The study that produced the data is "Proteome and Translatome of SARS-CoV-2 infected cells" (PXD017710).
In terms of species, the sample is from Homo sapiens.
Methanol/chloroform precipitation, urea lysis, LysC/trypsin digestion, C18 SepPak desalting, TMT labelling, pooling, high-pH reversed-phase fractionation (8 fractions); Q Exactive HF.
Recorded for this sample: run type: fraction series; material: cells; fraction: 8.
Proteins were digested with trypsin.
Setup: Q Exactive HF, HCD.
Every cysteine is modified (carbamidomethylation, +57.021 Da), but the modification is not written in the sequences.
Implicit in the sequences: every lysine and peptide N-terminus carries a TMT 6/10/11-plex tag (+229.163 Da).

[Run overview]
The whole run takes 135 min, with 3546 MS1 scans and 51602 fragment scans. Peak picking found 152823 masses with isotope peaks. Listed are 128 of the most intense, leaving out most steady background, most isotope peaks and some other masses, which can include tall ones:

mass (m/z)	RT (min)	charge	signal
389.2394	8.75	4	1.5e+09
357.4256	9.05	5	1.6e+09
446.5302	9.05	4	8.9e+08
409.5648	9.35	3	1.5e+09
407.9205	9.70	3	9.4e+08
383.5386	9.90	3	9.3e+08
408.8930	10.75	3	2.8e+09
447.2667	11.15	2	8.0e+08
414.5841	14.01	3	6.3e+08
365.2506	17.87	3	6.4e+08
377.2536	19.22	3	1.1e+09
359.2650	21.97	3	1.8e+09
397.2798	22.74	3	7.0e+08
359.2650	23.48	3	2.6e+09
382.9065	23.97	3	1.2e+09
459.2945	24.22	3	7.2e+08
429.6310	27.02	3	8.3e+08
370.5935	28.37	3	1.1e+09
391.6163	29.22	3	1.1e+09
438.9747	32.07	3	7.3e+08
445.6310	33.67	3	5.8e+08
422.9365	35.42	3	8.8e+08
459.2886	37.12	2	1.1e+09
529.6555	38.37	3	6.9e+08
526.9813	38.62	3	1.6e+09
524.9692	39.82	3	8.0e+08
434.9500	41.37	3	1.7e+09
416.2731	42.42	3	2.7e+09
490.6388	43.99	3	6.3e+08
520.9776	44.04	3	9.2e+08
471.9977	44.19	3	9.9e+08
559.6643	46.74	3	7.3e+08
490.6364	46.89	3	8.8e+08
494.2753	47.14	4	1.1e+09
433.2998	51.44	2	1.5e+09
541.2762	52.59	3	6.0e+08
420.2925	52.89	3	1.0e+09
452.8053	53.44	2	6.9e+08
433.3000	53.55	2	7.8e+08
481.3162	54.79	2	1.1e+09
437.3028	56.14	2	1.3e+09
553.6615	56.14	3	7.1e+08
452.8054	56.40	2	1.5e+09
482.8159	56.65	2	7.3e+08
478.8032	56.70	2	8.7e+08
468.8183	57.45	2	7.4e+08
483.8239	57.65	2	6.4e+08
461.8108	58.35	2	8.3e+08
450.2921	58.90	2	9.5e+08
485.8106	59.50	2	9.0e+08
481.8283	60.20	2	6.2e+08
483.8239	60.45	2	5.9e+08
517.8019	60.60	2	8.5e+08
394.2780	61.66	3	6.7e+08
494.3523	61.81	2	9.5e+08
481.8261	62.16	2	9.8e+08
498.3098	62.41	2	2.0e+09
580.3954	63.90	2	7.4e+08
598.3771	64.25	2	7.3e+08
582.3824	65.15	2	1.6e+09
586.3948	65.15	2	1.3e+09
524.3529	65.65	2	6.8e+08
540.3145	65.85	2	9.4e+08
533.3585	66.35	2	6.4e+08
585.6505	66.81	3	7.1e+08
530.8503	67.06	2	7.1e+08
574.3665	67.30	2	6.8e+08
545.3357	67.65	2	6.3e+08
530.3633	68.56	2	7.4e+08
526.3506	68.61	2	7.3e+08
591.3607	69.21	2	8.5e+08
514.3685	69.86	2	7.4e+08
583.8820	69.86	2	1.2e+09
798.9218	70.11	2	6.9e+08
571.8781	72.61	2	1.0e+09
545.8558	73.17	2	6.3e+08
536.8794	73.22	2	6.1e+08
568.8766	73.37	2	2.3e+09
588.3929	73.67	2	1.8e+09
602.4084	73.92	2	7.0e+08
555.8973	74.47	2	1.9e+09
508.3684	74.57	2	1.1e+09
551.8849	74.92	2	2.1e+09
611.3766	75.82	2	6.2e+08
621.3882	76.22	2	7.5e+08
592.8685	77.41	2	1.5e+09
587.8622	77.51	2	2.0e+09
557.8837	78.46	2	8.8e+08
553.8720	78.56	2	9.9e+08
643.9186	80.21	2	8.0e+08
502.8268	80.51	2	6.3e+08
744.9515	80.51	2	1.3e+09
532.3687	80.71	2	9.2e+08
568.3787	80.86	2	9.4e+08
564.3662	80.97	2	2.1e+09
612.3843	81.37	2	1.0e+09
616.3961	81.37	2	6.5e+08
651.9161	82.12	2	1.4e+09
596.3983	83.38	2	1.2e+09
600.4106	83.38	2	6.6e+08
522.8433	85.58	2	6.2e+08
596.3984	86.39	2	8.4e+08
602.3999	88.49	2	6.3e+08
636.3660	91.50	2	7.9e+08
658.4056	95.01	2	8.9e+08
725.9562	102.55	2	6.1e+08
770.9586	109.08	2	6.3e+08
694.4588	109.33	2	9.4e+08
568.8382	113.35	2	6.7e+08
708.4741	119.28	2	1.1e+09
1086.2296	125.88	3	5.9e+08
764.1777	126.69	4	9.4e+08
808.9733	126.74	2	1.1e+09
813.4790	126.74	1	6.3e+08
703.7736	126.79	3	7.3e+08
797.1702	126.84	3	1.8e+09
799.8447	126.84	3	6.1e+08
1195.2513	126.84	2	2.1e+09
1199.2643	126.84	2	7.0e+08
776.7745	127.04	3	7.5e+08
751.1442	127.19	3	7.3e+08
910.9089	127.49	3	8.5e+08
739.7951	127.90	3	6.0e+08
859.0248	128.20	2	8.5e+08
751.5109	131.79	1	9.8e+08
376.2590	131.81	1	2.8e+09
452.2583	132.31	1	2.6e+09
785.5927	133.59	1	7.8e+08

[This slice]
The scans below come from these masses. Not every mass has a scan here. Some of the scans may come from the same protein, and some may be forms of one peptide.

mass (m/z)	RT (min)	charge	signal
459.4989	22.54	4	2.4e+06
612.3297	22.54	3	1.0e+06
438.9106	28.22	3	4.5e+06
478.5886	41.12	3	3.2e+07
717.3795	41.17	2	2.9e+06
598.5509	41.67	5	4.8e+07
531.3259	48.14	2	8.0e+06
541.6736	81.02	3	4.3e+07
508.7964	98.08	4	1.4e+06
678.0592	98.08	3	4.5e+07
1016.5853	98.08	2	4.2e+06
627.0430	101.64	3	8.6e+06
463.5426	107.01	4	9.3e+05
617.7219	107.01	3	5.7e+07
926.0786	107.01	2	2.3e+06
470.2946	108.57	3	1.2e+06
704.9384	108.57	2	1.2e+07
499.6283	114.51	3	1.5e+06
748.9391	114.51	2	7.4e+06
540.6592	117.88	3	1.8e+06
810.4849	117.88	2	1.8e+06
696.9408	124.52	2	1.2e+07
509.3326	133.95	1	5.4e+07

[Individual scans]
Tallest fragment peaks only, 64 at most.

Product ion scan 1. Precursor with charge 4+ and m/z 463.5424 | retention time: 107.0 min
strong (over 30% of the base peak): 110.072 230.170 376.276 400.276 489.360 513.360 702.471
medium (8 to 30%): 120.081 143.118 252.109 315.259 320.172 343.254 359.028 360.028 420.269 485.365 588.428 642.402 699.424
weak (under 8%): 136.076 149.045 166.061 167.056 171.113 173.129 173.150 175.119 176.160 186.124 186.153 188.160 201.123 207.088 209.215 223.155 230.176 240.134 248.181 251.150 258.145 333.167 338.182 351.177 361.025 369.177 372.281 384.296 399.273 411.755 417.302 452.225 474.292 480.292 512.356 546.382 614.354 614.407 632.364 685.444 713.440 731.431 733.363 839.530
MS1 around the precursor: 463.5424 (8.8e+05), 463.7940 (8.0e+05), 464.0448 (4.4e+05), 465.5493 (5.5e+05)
Call: LGIEGLSLHNVLK, 99%
Peak labels: 110.072 (imm. H), 143.118 (internal GI-CO), 171.113 (internal GI), 173.129 (internal LS-CO), 201.123 (internal LS), 223.155 (internal LH-CO), 230.170 (tag ion), 240.134 (internal GLS-H2O), 251.150 (internal LH), 252.109 (internal HN), 258.145 (internal GLS), 315.259 (a(1)), 320.172 (internal SLH-H2O), 338.182 (internal SLH), 343.254 (b(1)), 351.177 (internal HNV), 372.281 (a(2)), 376.276 (y(1)), 400.276 (b(2)), 411.755 (y(5)-NH3(2+)), 420.269 (y(5)(2+)), 452.225 (internal SLHN), 485.365 (a(3)), 489.360 (y(2)), 513.360 (b(3)), 588.428 (y(3)), 614.407 (a(4)), 632.364 (b(10)(2+)), 642.402 (b(4)), 685.444 (y(4)-NH3), 699.424 (b(5)), 702.471 (y(4)), 839.530 (y(5))

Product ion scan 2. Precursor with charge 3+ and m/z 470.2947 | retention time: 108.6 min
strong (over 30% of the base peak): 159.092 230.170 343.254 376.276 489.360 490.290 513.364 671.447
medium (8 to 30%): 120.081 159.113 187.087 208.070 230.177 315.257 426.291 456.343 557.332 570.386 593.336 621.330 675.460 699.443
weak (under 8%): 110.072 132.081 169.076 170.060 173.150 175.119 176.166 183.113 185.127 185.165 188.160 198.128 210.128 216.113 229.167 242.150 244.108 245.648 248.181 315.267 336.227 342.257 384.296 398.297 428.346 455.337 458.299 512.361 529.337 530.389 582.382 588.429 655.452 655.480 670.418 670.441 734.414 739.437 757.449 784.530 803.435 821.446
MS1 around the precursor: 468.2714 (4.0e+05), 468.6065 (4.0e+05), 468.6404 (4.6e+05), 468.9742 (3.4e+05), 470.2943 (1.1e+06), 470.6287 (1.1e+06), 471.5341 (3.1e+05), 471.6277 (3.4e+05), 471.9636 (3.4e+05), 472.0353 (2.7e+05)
Call: IM(+15.99)MLSVLK, 99%
Peak labels: 230.170 (tag ion), 315.257 (a(1)), 343.254 (b(1)), 376.276 (y(1)), 426.291 (b(2)-CH4SO), 489.360 (y(2)), 490.290 (b(2)), 557.332 (b(3)-CH4SO), 588.429 (y(3)), 593.336 (a(3)), 621.330 (b(3)), 670.418 (b(4)-CH4SO), 675.460 (y(4)), 734.414 (b(4)), 757.449 (b(5)-CH4SO), 803.435 (b(5)-H2O), 821.446 (b(5))

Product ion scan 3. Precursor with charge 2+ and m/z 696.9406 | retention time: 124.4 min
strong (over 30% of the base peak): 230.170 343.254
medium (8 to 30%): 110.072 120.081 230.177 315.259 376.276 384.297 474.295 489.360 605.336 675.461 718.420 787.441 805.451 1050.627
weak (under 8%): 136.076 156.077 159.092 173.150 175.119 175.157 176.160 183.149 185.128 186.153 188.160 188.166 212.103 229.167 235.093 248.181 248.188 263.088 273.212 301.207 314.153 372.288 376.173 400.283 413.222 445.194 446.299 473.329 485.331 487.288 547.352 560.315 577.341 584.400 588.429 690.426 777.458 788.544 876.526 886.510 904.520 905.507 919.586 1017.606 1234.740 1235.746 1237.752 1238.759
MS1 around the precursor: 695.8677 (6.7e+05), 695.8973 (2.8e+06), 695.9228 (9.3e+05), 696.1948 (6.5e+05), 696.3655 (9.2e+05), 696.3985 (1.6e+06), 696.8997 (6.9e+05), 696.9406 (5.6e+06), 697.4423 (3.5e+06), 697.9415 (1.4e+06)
Compared with scan 2, the neutral mass is about 16.00 Da lighter. Shared peaks include scan 2's b(1), y(1), y(2), y(3) and y(4). Shifted by that mass: scan 2's b(2) to 474.295, b(3) to 605.336, b(4) to 718.420, b(5) to 805.451.
Call: IMMLSVLK, 99%
Peak labels: 230.170 (tag ion), 235.093 (internal MM-CO), 263.088 (internal MM), 315.259 (a(1)), 343.254 (b(1)), 376.173 (internal MML), 376.276 (y(1)), 446.299 (a(2)), 474.295 (b(2)), 489.360 (y(2)), 577.341 (a(3)), 588.429 (y(3)), 605.336 (b(3)), 675.461 (y(4)), 690.426 (a(4)), 718.420 (b(4)), 777.458 (a(5)), 787.441 (b(5)-H2O), 788.544 (y(5)), 805.451 (b(5)), 876.526 (a(6)), 886.510 (b(6)-H2O), 904.520 (b(6)), 919.586 (y(6)), 1017.606 (b(7)), 1050.627 (y(7))

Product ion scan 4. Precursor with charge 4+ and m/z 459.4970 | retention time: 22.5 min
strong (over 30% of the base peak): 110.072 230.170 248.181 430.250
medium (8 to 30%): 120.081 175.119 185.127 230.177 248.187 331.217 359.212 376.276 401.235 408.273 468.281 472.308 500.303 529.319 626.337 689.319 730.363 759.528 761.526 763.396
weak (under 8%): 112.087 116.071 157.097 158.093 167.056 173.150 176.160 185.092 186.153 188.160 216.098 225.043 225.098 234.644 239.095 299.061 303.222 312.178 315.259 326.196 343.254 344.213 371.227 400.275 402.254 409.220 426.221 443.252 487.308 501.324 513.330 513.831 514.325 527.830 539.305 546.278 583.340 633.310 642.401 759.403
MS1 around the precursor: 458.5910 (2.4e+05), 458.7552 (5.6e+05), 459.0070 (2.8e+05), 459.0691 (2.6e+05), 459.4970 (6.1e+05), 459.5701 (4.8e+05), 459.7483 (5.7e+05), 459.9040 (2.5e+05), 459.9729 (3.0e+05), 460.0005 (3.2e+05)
Call: EAVLSQSQHSLGGHR, 99%
Peak labels: 110.072 (imm. H), 112.087 (imm. R-NH3), 158.093 (y(1)-NH3), 175.119 (y(1)), 216.098 (internal SQ), 225.098 (internal HS), 230.170 (tag ion), 312.178 (y(2)), 331.217 (a(1)), 359.212 (b(1)), 371.227 (internal AVLS), 402.254 (a(2)), 426.221 (y(4)), 430.250 (b(2)), 501.324 (a(3)), 529.319 (b(3)), 539.305 (y(5)), 626.337 (y(6)), 642.401 (b(4)), 763.396 (y(7))

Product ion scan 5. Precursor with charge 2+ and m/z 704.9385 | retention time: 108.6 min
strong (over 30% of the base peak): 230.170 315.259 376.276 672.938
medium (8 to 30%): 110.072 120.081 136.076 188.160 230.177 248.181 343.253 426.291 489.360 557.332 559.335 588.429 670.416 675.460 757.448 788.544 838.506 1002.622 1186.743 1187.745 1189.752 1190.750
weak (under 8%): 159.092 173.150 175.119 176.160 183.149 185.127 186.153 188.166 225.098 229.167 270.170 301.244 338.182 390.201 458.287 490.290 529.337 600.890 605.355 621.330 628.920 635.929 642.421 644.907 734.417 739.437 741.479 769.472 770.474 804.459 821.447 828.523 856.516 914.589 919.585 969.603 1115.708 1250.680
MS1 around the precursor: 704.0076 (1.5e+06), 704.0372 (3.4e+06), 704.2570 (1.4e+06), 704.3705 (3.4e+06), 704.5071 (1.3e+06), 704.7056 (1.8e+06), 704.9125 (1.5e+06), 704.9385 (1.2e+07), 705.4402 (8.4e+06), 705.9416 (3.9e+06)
Same neutral mass as scan 2, in a different charge state and at about the same time. Shared peaks include that scan's b(2), b(3), b(4), b(5), y(1), y(2), y(3) and y(4).
Call: IM(+15.99)MLSVLK, 99%
Peak labels: 230.170 (tag ion), 315.259 (a(1)), 343.253 (b(1)), 376.276 (y(1)), 426.291 (b(2)-CH4SO), 489.360 (y(2)), 490.290 (b(2)), 557.332 (b(3)-CH4SO), 588.429 (y(3)), 621.330 (b(3)), 670.416 (b(4)-CH4SO), 672.938 (prec-CH4SO(2+)), 675.460 (y(4)), 734.417 (b(4)), 757.448 (b(5)-CH4SO), 788.544 (y(5)), 821.447 (b(5)), 856.516 (b(6)-CH4SO), 919.585 (y(6)), 969.603 (b(7)-CH4SO), 1002.622 (y(7)-CH4SO)

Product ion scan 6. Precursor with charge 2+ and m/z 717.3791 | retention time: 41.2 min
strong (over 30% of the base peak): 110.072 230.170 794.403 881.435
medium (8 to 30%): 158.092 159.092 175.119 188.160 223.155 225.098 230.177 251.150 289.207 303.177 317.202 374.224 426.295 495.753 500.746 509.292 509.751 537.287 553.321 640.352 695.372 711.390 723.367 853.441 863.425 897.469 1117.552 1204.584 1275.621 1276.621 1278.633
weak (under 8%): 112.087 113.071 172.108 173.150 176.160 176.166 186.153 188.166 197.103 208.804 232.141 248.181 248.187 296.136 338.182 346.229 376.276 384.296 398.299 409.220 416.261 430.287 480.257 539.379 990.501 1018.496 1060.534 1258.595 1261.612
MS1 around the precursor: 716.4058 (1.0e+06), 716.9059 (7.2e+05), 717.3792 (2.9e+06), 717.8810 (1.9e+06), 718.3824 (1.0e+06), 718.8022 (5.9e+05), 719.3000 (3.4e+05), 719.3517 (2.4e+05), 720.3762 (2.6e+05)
Call: SGYWASHLAGR, 99%
Peak labels: 110.072 (imm. H), 112.087 (imm. R-NH3), 158.092 (y(1)-NH3), 159.092 (imm. W), 175.119 (y(1)), 197.103 (internal SH-CO), 223.155 (internal HL-CO), 225.098 (internal SH), 230.170 (tag ion), 232.141 (y(2)), 251.150 (internal HL), 289.207 (a(1)), 296.136 (internal ASH), 303.177 (y(3)), 317.202 (b(1)), 338.182 (internal SHL), 346.229 (a(2)), 374.224 (b(2)), 409.220 (internal ASHL), 416.261 (y(4)), 500.746 (b(7)-H2O(2+)), 509.292 (a(3)), 509.751 (b(7)(2+)), 537.287 (b(3)), 553.321 (y(5)), 640.352 (y(6)), 695.372 (a(4)), 711.390 (y(7)), 723.367 (b(4)), 794.403 (b(5)), 853.441 (a(6)), 863.425 (b(6)-H2O), 881.435 (b(6)), 897.469 (y(8)), 990.501 (a(7)), 1018.496 (b(7)), 1060.534 (y(9)), 1117.552 (y(10))

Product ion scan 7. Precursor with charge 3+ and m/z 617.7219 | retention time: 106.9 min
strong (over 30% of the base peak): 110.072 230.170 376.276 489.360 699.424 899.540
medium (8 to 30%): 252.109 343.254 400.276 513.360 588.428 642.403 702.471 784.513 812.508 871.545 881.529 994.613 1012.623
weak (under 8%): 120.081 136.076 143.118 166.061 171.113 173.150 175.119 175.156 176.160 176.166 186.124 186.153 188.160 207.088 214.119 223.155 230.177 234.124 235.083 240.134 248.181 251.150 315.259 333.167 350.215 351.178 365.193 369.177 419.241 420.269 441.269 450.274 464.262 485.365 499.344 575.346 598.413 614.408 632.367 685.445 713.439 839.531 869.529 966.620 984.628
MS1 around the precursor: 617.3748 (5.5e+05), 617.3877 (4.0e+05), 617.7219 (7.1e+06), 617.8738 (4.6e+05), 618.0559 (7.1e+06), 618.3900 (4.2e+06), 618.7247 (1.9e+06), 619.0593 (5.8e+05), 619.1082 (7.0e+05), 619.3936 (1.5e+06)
The same neutral mass as scan 1, in a different charge state and at about the same time. Recurring here: that scan's b(5), b(10)(2+), y(1), y(2), y(3), y(4), y(5) and y(5)(2+).
Call: LGIEGLSLHNVLK, 99%
Peak labels: 110.072 (imm. H), 143.118 (internal GI-CO), 171.113 (internal GI), 186.124 (internal NV-CO), 214.119 (internal NV), 223.155 (internal LH-CO), 230.170 (tag ion), 251.150 (internal LH), 252.109 (internal HN), 315.259 (a(1)), 343.254 (b(1)), 351.178 (internal HNV), 365.193 (internal LHN), 376.276 (y(1)), 400.276 (b(2)), 420.269 (y(5)(2+)), 464.262 (internal LHNV), 485.365 (a(3)), 489.360 (y(2)), 513.360 (b(3)), 575.346 (b(9)(2+)), 588.428 (y(3)), 614.408 (a(4)), 632.367 (b(10)(2+)), 642.403 (b(4)), 685.445 (y(4)-NH3), 699.424 (b(5)), 702.471 (y(4)), 784.513 (a(6)), 812.508 (b(6)), 839.531 (y(5)), 871.545 (a(7)), 881.529 (b(7)-H2O), 899.540 (b(7)), 984.628 (a(8)), 994.613 (b(8)-H2O), 1012.623 (b(8))

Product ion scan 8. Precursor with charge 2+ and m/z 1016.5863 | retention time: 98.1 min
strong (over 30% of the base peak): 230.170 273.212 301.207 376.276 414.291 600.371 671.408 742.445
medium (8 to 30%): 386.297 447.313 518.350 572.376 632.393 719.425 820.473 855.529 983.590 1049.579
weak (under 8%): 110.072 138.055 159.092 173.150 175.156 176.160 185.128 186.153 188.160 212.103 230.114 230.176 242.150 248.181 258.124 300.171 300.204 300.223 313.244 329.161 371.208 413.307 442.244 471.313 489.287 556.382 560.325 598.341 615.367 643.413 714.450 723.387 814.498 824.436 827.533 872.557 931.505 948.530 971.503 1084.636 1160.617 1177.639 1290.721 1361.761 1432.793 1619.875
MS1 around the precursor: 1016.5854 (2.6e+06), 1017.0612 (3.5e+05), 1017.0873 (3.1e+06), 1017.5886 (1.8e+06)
Call: AIWAALQTQTSNAAK, 99%
Peak labels: 159.092 (imm. W), 185.128 (internal AL), 212.103 (internal QT-H2O), 230.114 (internal QT), 230.170 (tag ion), 242.150 (internal LQ), 258.124 (internal WA), 273.212 (a(1)), 300.171 (internal IW), 301.207 (b(1)), 329.161 (internal WAA), 371.208 (internal IWA), 376.276 (y(1)), 386.297 (a(2)), 414.291 (b(2)), 442.244 (internal IWAA), 447.313 (y(2)), 518.350 (y(3)), 572.376 (a(3)), 600.371 (b(3)), 615.367 (y(4)-NH3), 632.393 (y(4)), 643.413 (a(4)), 671.408 (b(4)), 714.450 (a(5)), 719.425 (y(5)), 742.445 (b(5)), 820.473 (y(6)), 827.533 (a(6)), 855.529 (b(6)), 931.505 (y(7)-NH3), 948.530 (y(7)), 983.590 (b(7)), 1049.579 (y(8)), 1084.636 (b(8)), 1160.617 (y(9)-NH3), 1177.639 (y(9)), 1290.721 (y(10)), 1361.761 (y(11)), 1432.793 (y(12))

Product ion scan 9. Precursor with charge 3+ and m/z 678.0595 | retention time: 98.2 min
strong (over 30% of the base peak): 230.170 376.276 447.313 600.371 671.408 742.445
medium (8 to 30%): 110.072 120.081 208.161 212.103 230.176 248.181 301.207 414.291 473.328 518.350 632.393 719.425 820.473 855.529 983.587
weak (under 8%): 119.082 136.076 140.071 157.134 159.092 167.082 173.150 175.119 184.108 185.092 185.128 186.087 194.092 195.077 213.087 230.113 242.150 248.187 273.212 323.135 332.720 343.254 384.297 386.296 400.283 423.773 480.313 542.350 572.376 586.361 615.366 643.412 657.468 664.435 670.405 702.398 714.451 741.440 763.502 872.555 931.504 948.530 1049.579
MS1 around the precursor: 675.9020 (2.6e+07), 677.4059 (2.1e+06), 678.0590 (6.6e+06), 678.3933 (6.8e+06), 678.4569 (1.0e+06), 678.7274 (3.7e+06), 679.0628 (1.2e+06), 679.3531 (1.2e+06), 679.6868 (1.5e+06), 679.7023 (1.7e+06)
The same neutral mass as scan 8, at another charge and at about the same time. The peaks in common include that scan's y(1), y(2), y(3), y(4), y(5), y(6), y(7) and y(8).
Call: AIWAALQTQTSNAAK, 99%
Peak labels: 157.134 (internal AL-CO), 159.092 (imm. W), 185.128 (internal AL), 186.087 (internal NA), 212.103 (internal QT-H2O), 230.113 (internal QT), 230.170 (tag ion), 242.150 (internal LQ), 273.212 (a(1)), 301.207 (b(1)), 376.276 (y(1)), 386.296 (a(2)), 414.291 (b(2)), 447.313 (y(2)), 518.350 (y(3)), 572.376 (a(3)), 600.371 (b(3)), 615.366 (y(4)-NH3), 632.393 (y(4)), 643.412 (a(4)), 671.408 (b(4)), 702.398 (y(5)-NH3), 714.451 (a(5)), 719.425 (y(5)), 742.445 (b(5)), 820.473 (y(6)), 855.529 (b(6)), 931.504 (y(7)-NH3), 948.530 (y(7)), 983.587 (b(7)), 1049.579 (y(8))

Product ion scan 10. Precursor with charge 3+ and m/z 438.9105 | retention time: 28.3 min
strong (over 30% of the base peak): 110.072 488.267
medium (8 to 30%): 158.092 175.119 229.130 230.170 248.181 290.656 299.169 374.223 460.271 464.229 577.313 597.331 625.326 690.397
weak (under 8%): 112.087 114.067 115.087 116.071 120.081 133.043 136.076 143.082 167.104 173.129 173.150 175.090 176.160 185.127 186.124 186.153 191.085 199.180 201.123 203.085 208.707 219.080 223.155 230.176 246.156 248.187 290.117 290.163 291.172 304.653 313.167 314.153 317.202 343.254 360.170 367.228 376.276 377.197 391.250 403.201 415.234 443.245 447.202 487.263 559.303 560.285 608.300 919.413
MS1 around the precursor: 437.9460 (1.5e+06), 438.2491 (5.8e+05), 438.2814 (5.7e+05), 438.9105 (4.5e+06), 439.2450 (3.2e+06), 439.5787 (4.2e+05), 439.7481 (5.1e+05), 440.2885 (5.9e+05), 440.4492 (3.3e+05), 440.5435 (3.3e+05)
Call: SGNHILSMAR, 99%
Peak labels: 110.072 (imm. H), 112.087 (imm. R-NH3), 158.092 (y(1)-NH3), 173.129 (internal LS-CO), 175.090 (internal MA-CO), 175.119 (y(1)), 191.085 (internal SM-CO), 201.123 (internal LS), 203.085 (internal MA), 219.080 (internal SM), 229.130 (y(2)-NH3), 230.170 (tag ion), 246.156 (y(2)), 290.117 (internal SMA), 304.653 (b(4)-NH3(2+)), 313.167 (b(4)(2+)), 317.202 (b(1)), 360.170 (y(3)-NH3), 374.223 (b(2)), 377.197 (y(3)), 403.201 (internal LSMA), 447.202 (y(4)-NH3), 460.271 (a(3)), 464.229 (y(4)), 488.267 (b(3)), 559.303 (y(5)-H2O), 560.285 (y(5)-NH3), 577.313 (y(5)), 597.331 (a(4)), 608.300 (b(4)-NH3), 625.326 (b(4)), 690.397 (y(6))

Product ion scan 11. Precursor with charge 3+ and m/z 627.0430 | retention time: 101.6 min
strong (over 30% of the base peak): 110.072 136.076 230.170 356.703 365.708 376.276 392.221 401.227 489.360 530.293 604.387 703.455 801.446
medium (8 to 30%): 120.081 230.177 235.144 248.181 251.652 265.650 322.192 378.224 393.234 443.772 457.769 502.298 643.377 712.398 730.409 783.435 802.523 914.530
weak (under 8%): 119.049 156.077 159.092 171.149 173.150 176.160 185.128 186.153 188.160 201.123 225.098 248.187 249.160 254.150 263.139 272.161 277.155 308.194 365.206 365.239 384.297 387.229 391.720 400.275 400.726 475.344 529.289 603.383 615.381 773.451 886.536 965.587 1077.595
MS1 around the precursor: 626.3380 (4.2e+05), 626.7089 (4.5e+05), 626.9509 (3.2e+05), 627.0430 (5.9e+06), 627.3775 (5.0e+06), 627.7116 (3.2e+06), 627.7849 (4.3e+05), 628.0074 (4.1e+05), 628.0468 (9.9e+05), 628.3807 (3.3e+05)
Call: YHISALYVVDLK, 99%
Peak labels: 110.072 (imm. H), 136.076 (imm. Y), 185.128 (internal AL), 201.123 (internal IS), 230.170 (tag ion), 235.144 (internal YV-CO), 249.160 (internal LY-CO), 254.150 (internal ISA-H2O), 263.139 (internal YV), 265.650 (b(2)(2+)), 272.161 (internal ISA), 277.155 (internal LY), 322.192 (b(3)(2+)), 356.703 (b(4)-H2O(2+)), 365.239 (a(1)), 365.708 (b(4)(2+)), 376.276 (y(1)), 392.221 (b(5)-H2O(2+)), 393.234 (b(1)), 401.227 (b(5)(2+)), 457.769 (b(6)(2+)), 489.360 (y(2)), 502.298 (a(2)), 530.293 (b(2)), 604.387 (y(3)), 615.381 (a(3)), 643.377 (b(3)), 703.455 (y(4)), 712.398 (b(4)-H2O), 730.409 (b(4)), 773.451 (a(5)), 783.435 (b(5)-H2O), 801.446 (b(5)), 802.523 (y(5)), 886.536 (a(6)), 914.530 (b(6)), 965.587 (y(6)), 1077.595 (b(7))

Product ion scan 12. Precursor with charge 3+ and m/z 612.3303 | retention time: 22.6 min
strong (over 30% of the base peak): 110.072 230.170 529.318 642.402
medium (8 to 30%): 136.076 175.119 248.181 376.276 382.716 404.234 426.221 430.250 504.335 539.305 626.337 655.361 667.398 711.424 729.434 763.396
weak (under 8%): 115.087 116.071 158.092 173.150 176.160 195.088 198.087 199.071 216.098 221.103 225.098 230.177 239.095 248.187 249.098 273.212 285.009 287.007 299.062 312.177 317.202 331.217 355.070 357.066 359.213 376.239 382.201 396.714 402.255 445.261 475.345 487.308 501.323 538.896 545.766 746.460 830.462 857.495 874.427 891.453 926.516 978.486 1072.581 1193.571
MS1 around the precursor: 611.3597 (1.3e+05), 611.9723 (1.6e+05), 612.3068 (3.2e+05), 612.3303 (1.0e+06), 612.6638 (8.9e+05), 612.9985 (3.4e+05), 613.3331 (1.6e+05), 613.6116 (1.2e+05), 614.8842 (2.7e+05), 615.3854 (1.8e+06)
The same neutral mass as scan 4, in a different charge state and at about the same time. Recurring here: scan 4's b(3), b(4), y(1), y(2), y(4), y(5), y(6) and y(7).
Call: EAVLSQSQHSLGGHR, 99%
Peak labels: 110.072 (imm. H), 158.092 (y(1)-NH3), 175.119 (y(1)), 195.088 (internal GH), 198.087 (internal SQ-H2O), 216.098 (internal SQ), 225.098 (internal HS), 230.170 (tag ion), 312.177 (y(2)), 331.217 (a(1)), 359.213 (b(1)), 382.201 (y(7)(2+)), 402.255 (a(2)), 426.221 (y(4)), 430.250 (b(2)), 501.323 (a(3)), 529.318 (b(3)), 539.305 (y(5)), 626.337 (y(6)), 642.402 (b(4)), 711.424 (b(5)-H2O), 729.434 (b(5)), 763.396 (y(7)), 857.495 (b(6)), 874.427 (y(8)-NH3), 891.453 (y(8)), 926.516 (b(7)-H2O), 978.486 (y(9)), 1072.581 (b(8)), 1193.571 (y(11))

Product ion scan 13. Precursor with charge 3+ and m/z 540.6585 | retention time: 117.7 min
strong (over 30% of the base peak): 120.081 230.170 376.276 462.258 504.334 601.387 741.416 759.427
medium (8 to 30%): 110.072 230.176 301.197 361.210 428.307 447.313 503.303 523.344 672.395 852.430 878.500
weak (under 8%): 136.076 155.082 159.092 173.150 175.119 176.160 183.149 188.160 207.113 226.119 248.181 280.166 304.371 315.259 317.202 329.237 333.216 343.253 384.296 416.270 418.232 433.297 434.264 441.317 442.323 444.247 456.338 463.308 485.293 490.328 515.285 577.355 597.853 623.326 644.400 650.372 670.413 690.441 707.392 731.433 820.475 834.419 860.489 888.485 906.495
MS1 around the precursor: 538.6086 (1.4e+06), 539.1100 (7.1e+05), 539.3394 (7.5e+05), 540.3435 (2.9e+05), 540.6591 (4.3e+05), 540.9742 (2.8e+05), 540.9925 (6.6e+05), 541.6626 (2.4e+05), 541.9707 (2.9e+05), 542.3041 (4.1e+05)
Call: MTPLSFIPGAK, 99%
Peak labels: 120.081 (imm. F), 155.082 (internal PG), 226.119 (internal PGA), 230.170 (tag ion), 301.197 (y(4)(2+)), 333.216 (a(1)), 361.210 (b(1)), 376.276 (y(1)), 434.264 (a(2)), 444.247 (b(2)-H2O), 447.313 (y(2)), 462.258 (b(2)), 504.334 (y(3)), 601.387 (y(4)), 644.400 (a(4)), 672.395 (b(4)), 731.433 (a(5)), 741.416 (b(5)-H2O), 759.427 (b(5)), 878.500 (a(6)), 888.485 (b(6)-H2O), 906.495 (b(6))

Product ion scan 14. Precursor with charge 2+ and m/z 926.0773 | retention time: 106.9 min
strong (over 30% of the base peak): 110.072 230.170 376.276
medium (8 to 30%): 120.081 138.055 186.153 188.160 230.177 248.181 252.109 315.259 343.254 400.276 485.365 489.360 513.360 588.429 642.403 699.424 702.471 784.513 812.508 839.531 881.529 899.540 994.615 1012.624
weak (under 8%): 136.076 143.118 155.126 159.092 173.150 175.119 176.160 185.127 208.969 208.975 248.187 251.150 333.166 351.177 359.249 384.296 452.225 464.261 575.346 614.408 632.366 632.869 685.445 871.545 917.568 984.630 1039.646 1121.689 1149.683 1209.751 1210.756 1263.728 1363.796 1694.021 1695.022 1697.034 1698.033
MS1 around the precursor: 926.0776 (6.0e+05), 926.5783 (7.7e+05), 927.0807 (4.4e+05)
The same neutral mass as scan 1, in a different charge state and at about the same time. Shared peaks include scan 1's b(4), b(5), b(10)(2+), y(1), y(2), y(3), y(4) and y(5).
Call: LGIEGLSLHNVLK, 99%
Peak labels: 110.072 (imm. H), 230.170 (tag ion), 251.150 (internal LH), 252.109 (internal HN), 315.259 (a(1)), 343.254 (b(1)), 351.177 (internal HNV), 359.249 (y(1)-NH3), 376.276 (y(1)), 400.276 (b(2)), 452.225 (internal SLHN), 464.261 (internal LHNV), 485.365 (a(3)), 489.360 (y(2)), 513.360 (b(3)), 575.346 (b(9)(2+)), 588.429 (y(3)), 614.408 (a(4)), 632.366 (b(10)(2+)), 632.869 (b(10)(2+)+i), 642.403 (b(4)), 685.445 (y(4)-NH3), 699.424 (b(5)), 702.471 (y(4)), 784.513 (a(6)), 812.508 (b(6)), 839.531 (y(5)), 871.545 (a(7)), 881.529 (b(7)-H2O), 899.540 (b(7)), 917.568 (prec-NH3(2+)), 984.630 (a(8)), 994.615 (b(8)-H2O), 1012.624 (b(8)), 1039.646 (y(7)), 1121.689 (a(9)), 1149.683 (b(9)), 1209.751 (y(9)), 1210.756 (y(9)+i), 1263.728 (b(10))

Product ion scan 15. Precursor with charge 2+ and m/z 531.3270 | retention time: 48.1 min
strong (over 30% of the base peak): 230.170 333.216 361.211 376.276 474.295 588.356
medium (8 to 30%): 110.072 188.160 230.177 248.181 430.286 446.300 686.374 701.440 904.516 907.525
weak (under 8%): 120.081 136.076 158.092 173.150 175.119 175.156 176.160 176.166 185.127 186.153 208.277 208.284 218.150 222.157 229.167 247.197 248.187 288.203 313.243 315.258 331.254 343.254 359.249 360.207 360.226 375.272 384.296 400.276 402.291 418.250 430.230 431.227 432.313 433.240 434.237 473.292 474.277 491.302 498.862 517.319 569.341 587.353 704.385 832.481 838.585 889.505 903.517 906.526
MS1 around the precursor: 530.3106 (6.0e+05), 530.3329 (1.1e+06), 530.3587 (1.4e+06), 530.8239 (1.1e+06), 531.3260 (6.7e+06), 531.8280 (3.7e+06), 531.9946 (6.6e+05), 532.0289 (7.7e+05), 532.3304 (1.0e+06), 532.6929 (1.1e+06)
Call: no peptide assigned

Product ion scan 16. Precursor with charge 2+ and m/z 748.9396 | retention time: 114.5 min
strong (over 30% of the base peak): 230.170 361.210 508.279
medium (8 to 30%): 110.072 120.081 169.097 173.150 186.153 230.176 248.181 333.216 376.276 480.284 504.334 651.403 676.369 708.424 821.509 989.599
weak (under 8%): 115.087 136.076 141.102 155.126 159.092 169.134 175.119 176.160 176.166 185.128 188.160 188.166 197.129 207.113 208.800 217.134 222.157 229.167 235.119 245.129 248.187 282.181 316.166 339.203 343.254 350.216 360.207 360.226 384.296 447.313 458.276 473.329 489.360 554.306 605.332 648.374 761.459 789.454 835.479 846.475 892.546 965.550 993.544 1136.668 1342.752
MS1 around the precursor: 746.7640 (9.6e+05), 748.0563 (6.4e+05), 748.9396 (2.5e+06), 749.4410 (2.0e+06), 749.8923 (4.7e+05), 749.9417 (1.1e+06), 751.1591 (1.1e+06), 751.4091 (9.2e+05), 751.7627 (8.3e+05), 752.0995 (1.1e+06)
Call: MFPALGFGAK, 99%
Peak labels: 120.081 (imm. F), 141.102 (internal PA-CO), 169.097 (internal PA), 185.128 (internal AL), 217.134 (internal FP-CO), 230.170 (tag ion), 245.129 (internal FP), 282.181 (internal PAL), 316.166 (internal FPA), 333.216 (a(1)), 339.203 (internal PALG), 361.210 (b(1)), 376.276 (y(1)), 447.313 (y(2)), 480.284 (a(2)), 504.334 (y(3)), 508.279 (b(2)), 605.332 (b(3)), 648.374 (a(4)), 651.403 (y(4)), 676.369 (b(4)), 708.424 (y(5)), 761.459 (a(5)), 789.454 (b(5)), 821.509 (y(6)), 846.475 (b(6)), 892.546 (y(7)), 965.550 (a(7)), 989.599 (y(8)), 993.544 (b(7)), 1136.668 (y(9))

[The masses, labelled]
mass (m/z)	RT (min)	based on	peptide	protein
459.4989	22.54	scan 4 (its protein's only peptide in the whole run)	EAVLSQSQHSLGGHR	TUT1 (rests on one peptide)
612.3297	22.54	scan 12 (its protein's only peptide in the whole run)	EAVLSQSQHSLGGHR	TUT1 (rests on one peptide)
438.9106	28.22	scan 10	SGNHILSMAR	CPNE8
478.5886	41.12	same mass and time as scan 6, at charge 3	SGYWASHLAGR	UGGT1
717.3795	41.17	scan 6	SGYWASHLAGR	UGGT1
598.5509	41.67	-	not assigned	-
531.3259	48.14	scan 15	not assigned	-
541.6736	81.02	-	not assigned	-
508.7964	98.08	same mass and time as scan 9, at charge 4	AIWAALQTQTSNAAK	UGGT1
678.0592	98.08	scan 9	AIWAALQTQTSNAAK	UGGT1
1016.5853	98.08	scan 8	AIWAALQTQTSNAAK	UGGT1
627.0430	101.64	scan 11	YHISALYVVDLK	UGGT1 (or a close relative)
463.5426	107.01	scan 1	LGIEGLSLHNVLK	UGGT1
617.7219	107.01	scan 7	LGIEGLSLHNVLK	UGGT1
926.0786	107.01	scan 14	LGIEGLSLHNVLK	UGGT1
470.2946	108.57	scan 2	IM(+15.99)MLSVLK	UGGT1
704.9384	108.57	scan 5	IM(+15.99)MLSVLK	UGGT1
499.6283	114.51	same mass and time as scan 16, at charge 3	MFPALGFGAK	CPNE8 (or a close relative)
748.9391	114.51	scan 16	MFPALGFGAK	CPNE8 (or a close relative)
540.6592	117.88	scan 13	MTPLSFIPGAK	C2CD5
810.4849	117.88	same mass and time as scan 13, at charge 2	MTPLSFIPGAK	C2CD5
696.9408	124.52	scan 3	IMMLSVLK	UGGT1
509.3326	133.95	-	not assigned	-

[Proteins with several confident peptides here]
- Scans 1, 2, 3, 5, 6, 7, 8, 9, 11 and 14: 5 peptides of UDP-glucose:glycoprotein glucosyltransferase 1 (UGGT1, Q9NYU2). These scans cover residues 427-439, 813-827, 1273-1280, 1400-1410 and 1412-1423 of its 1555 residues. 1 of the peptides could also come from a close relative.
- Scans 10 and 16: 2 peptides of Copine-8 (CPNE8, Q86YQ8). These scans cover residues 359-368 and 513-522 of its 564 residues. 1 of the peptides could also come from a close relative.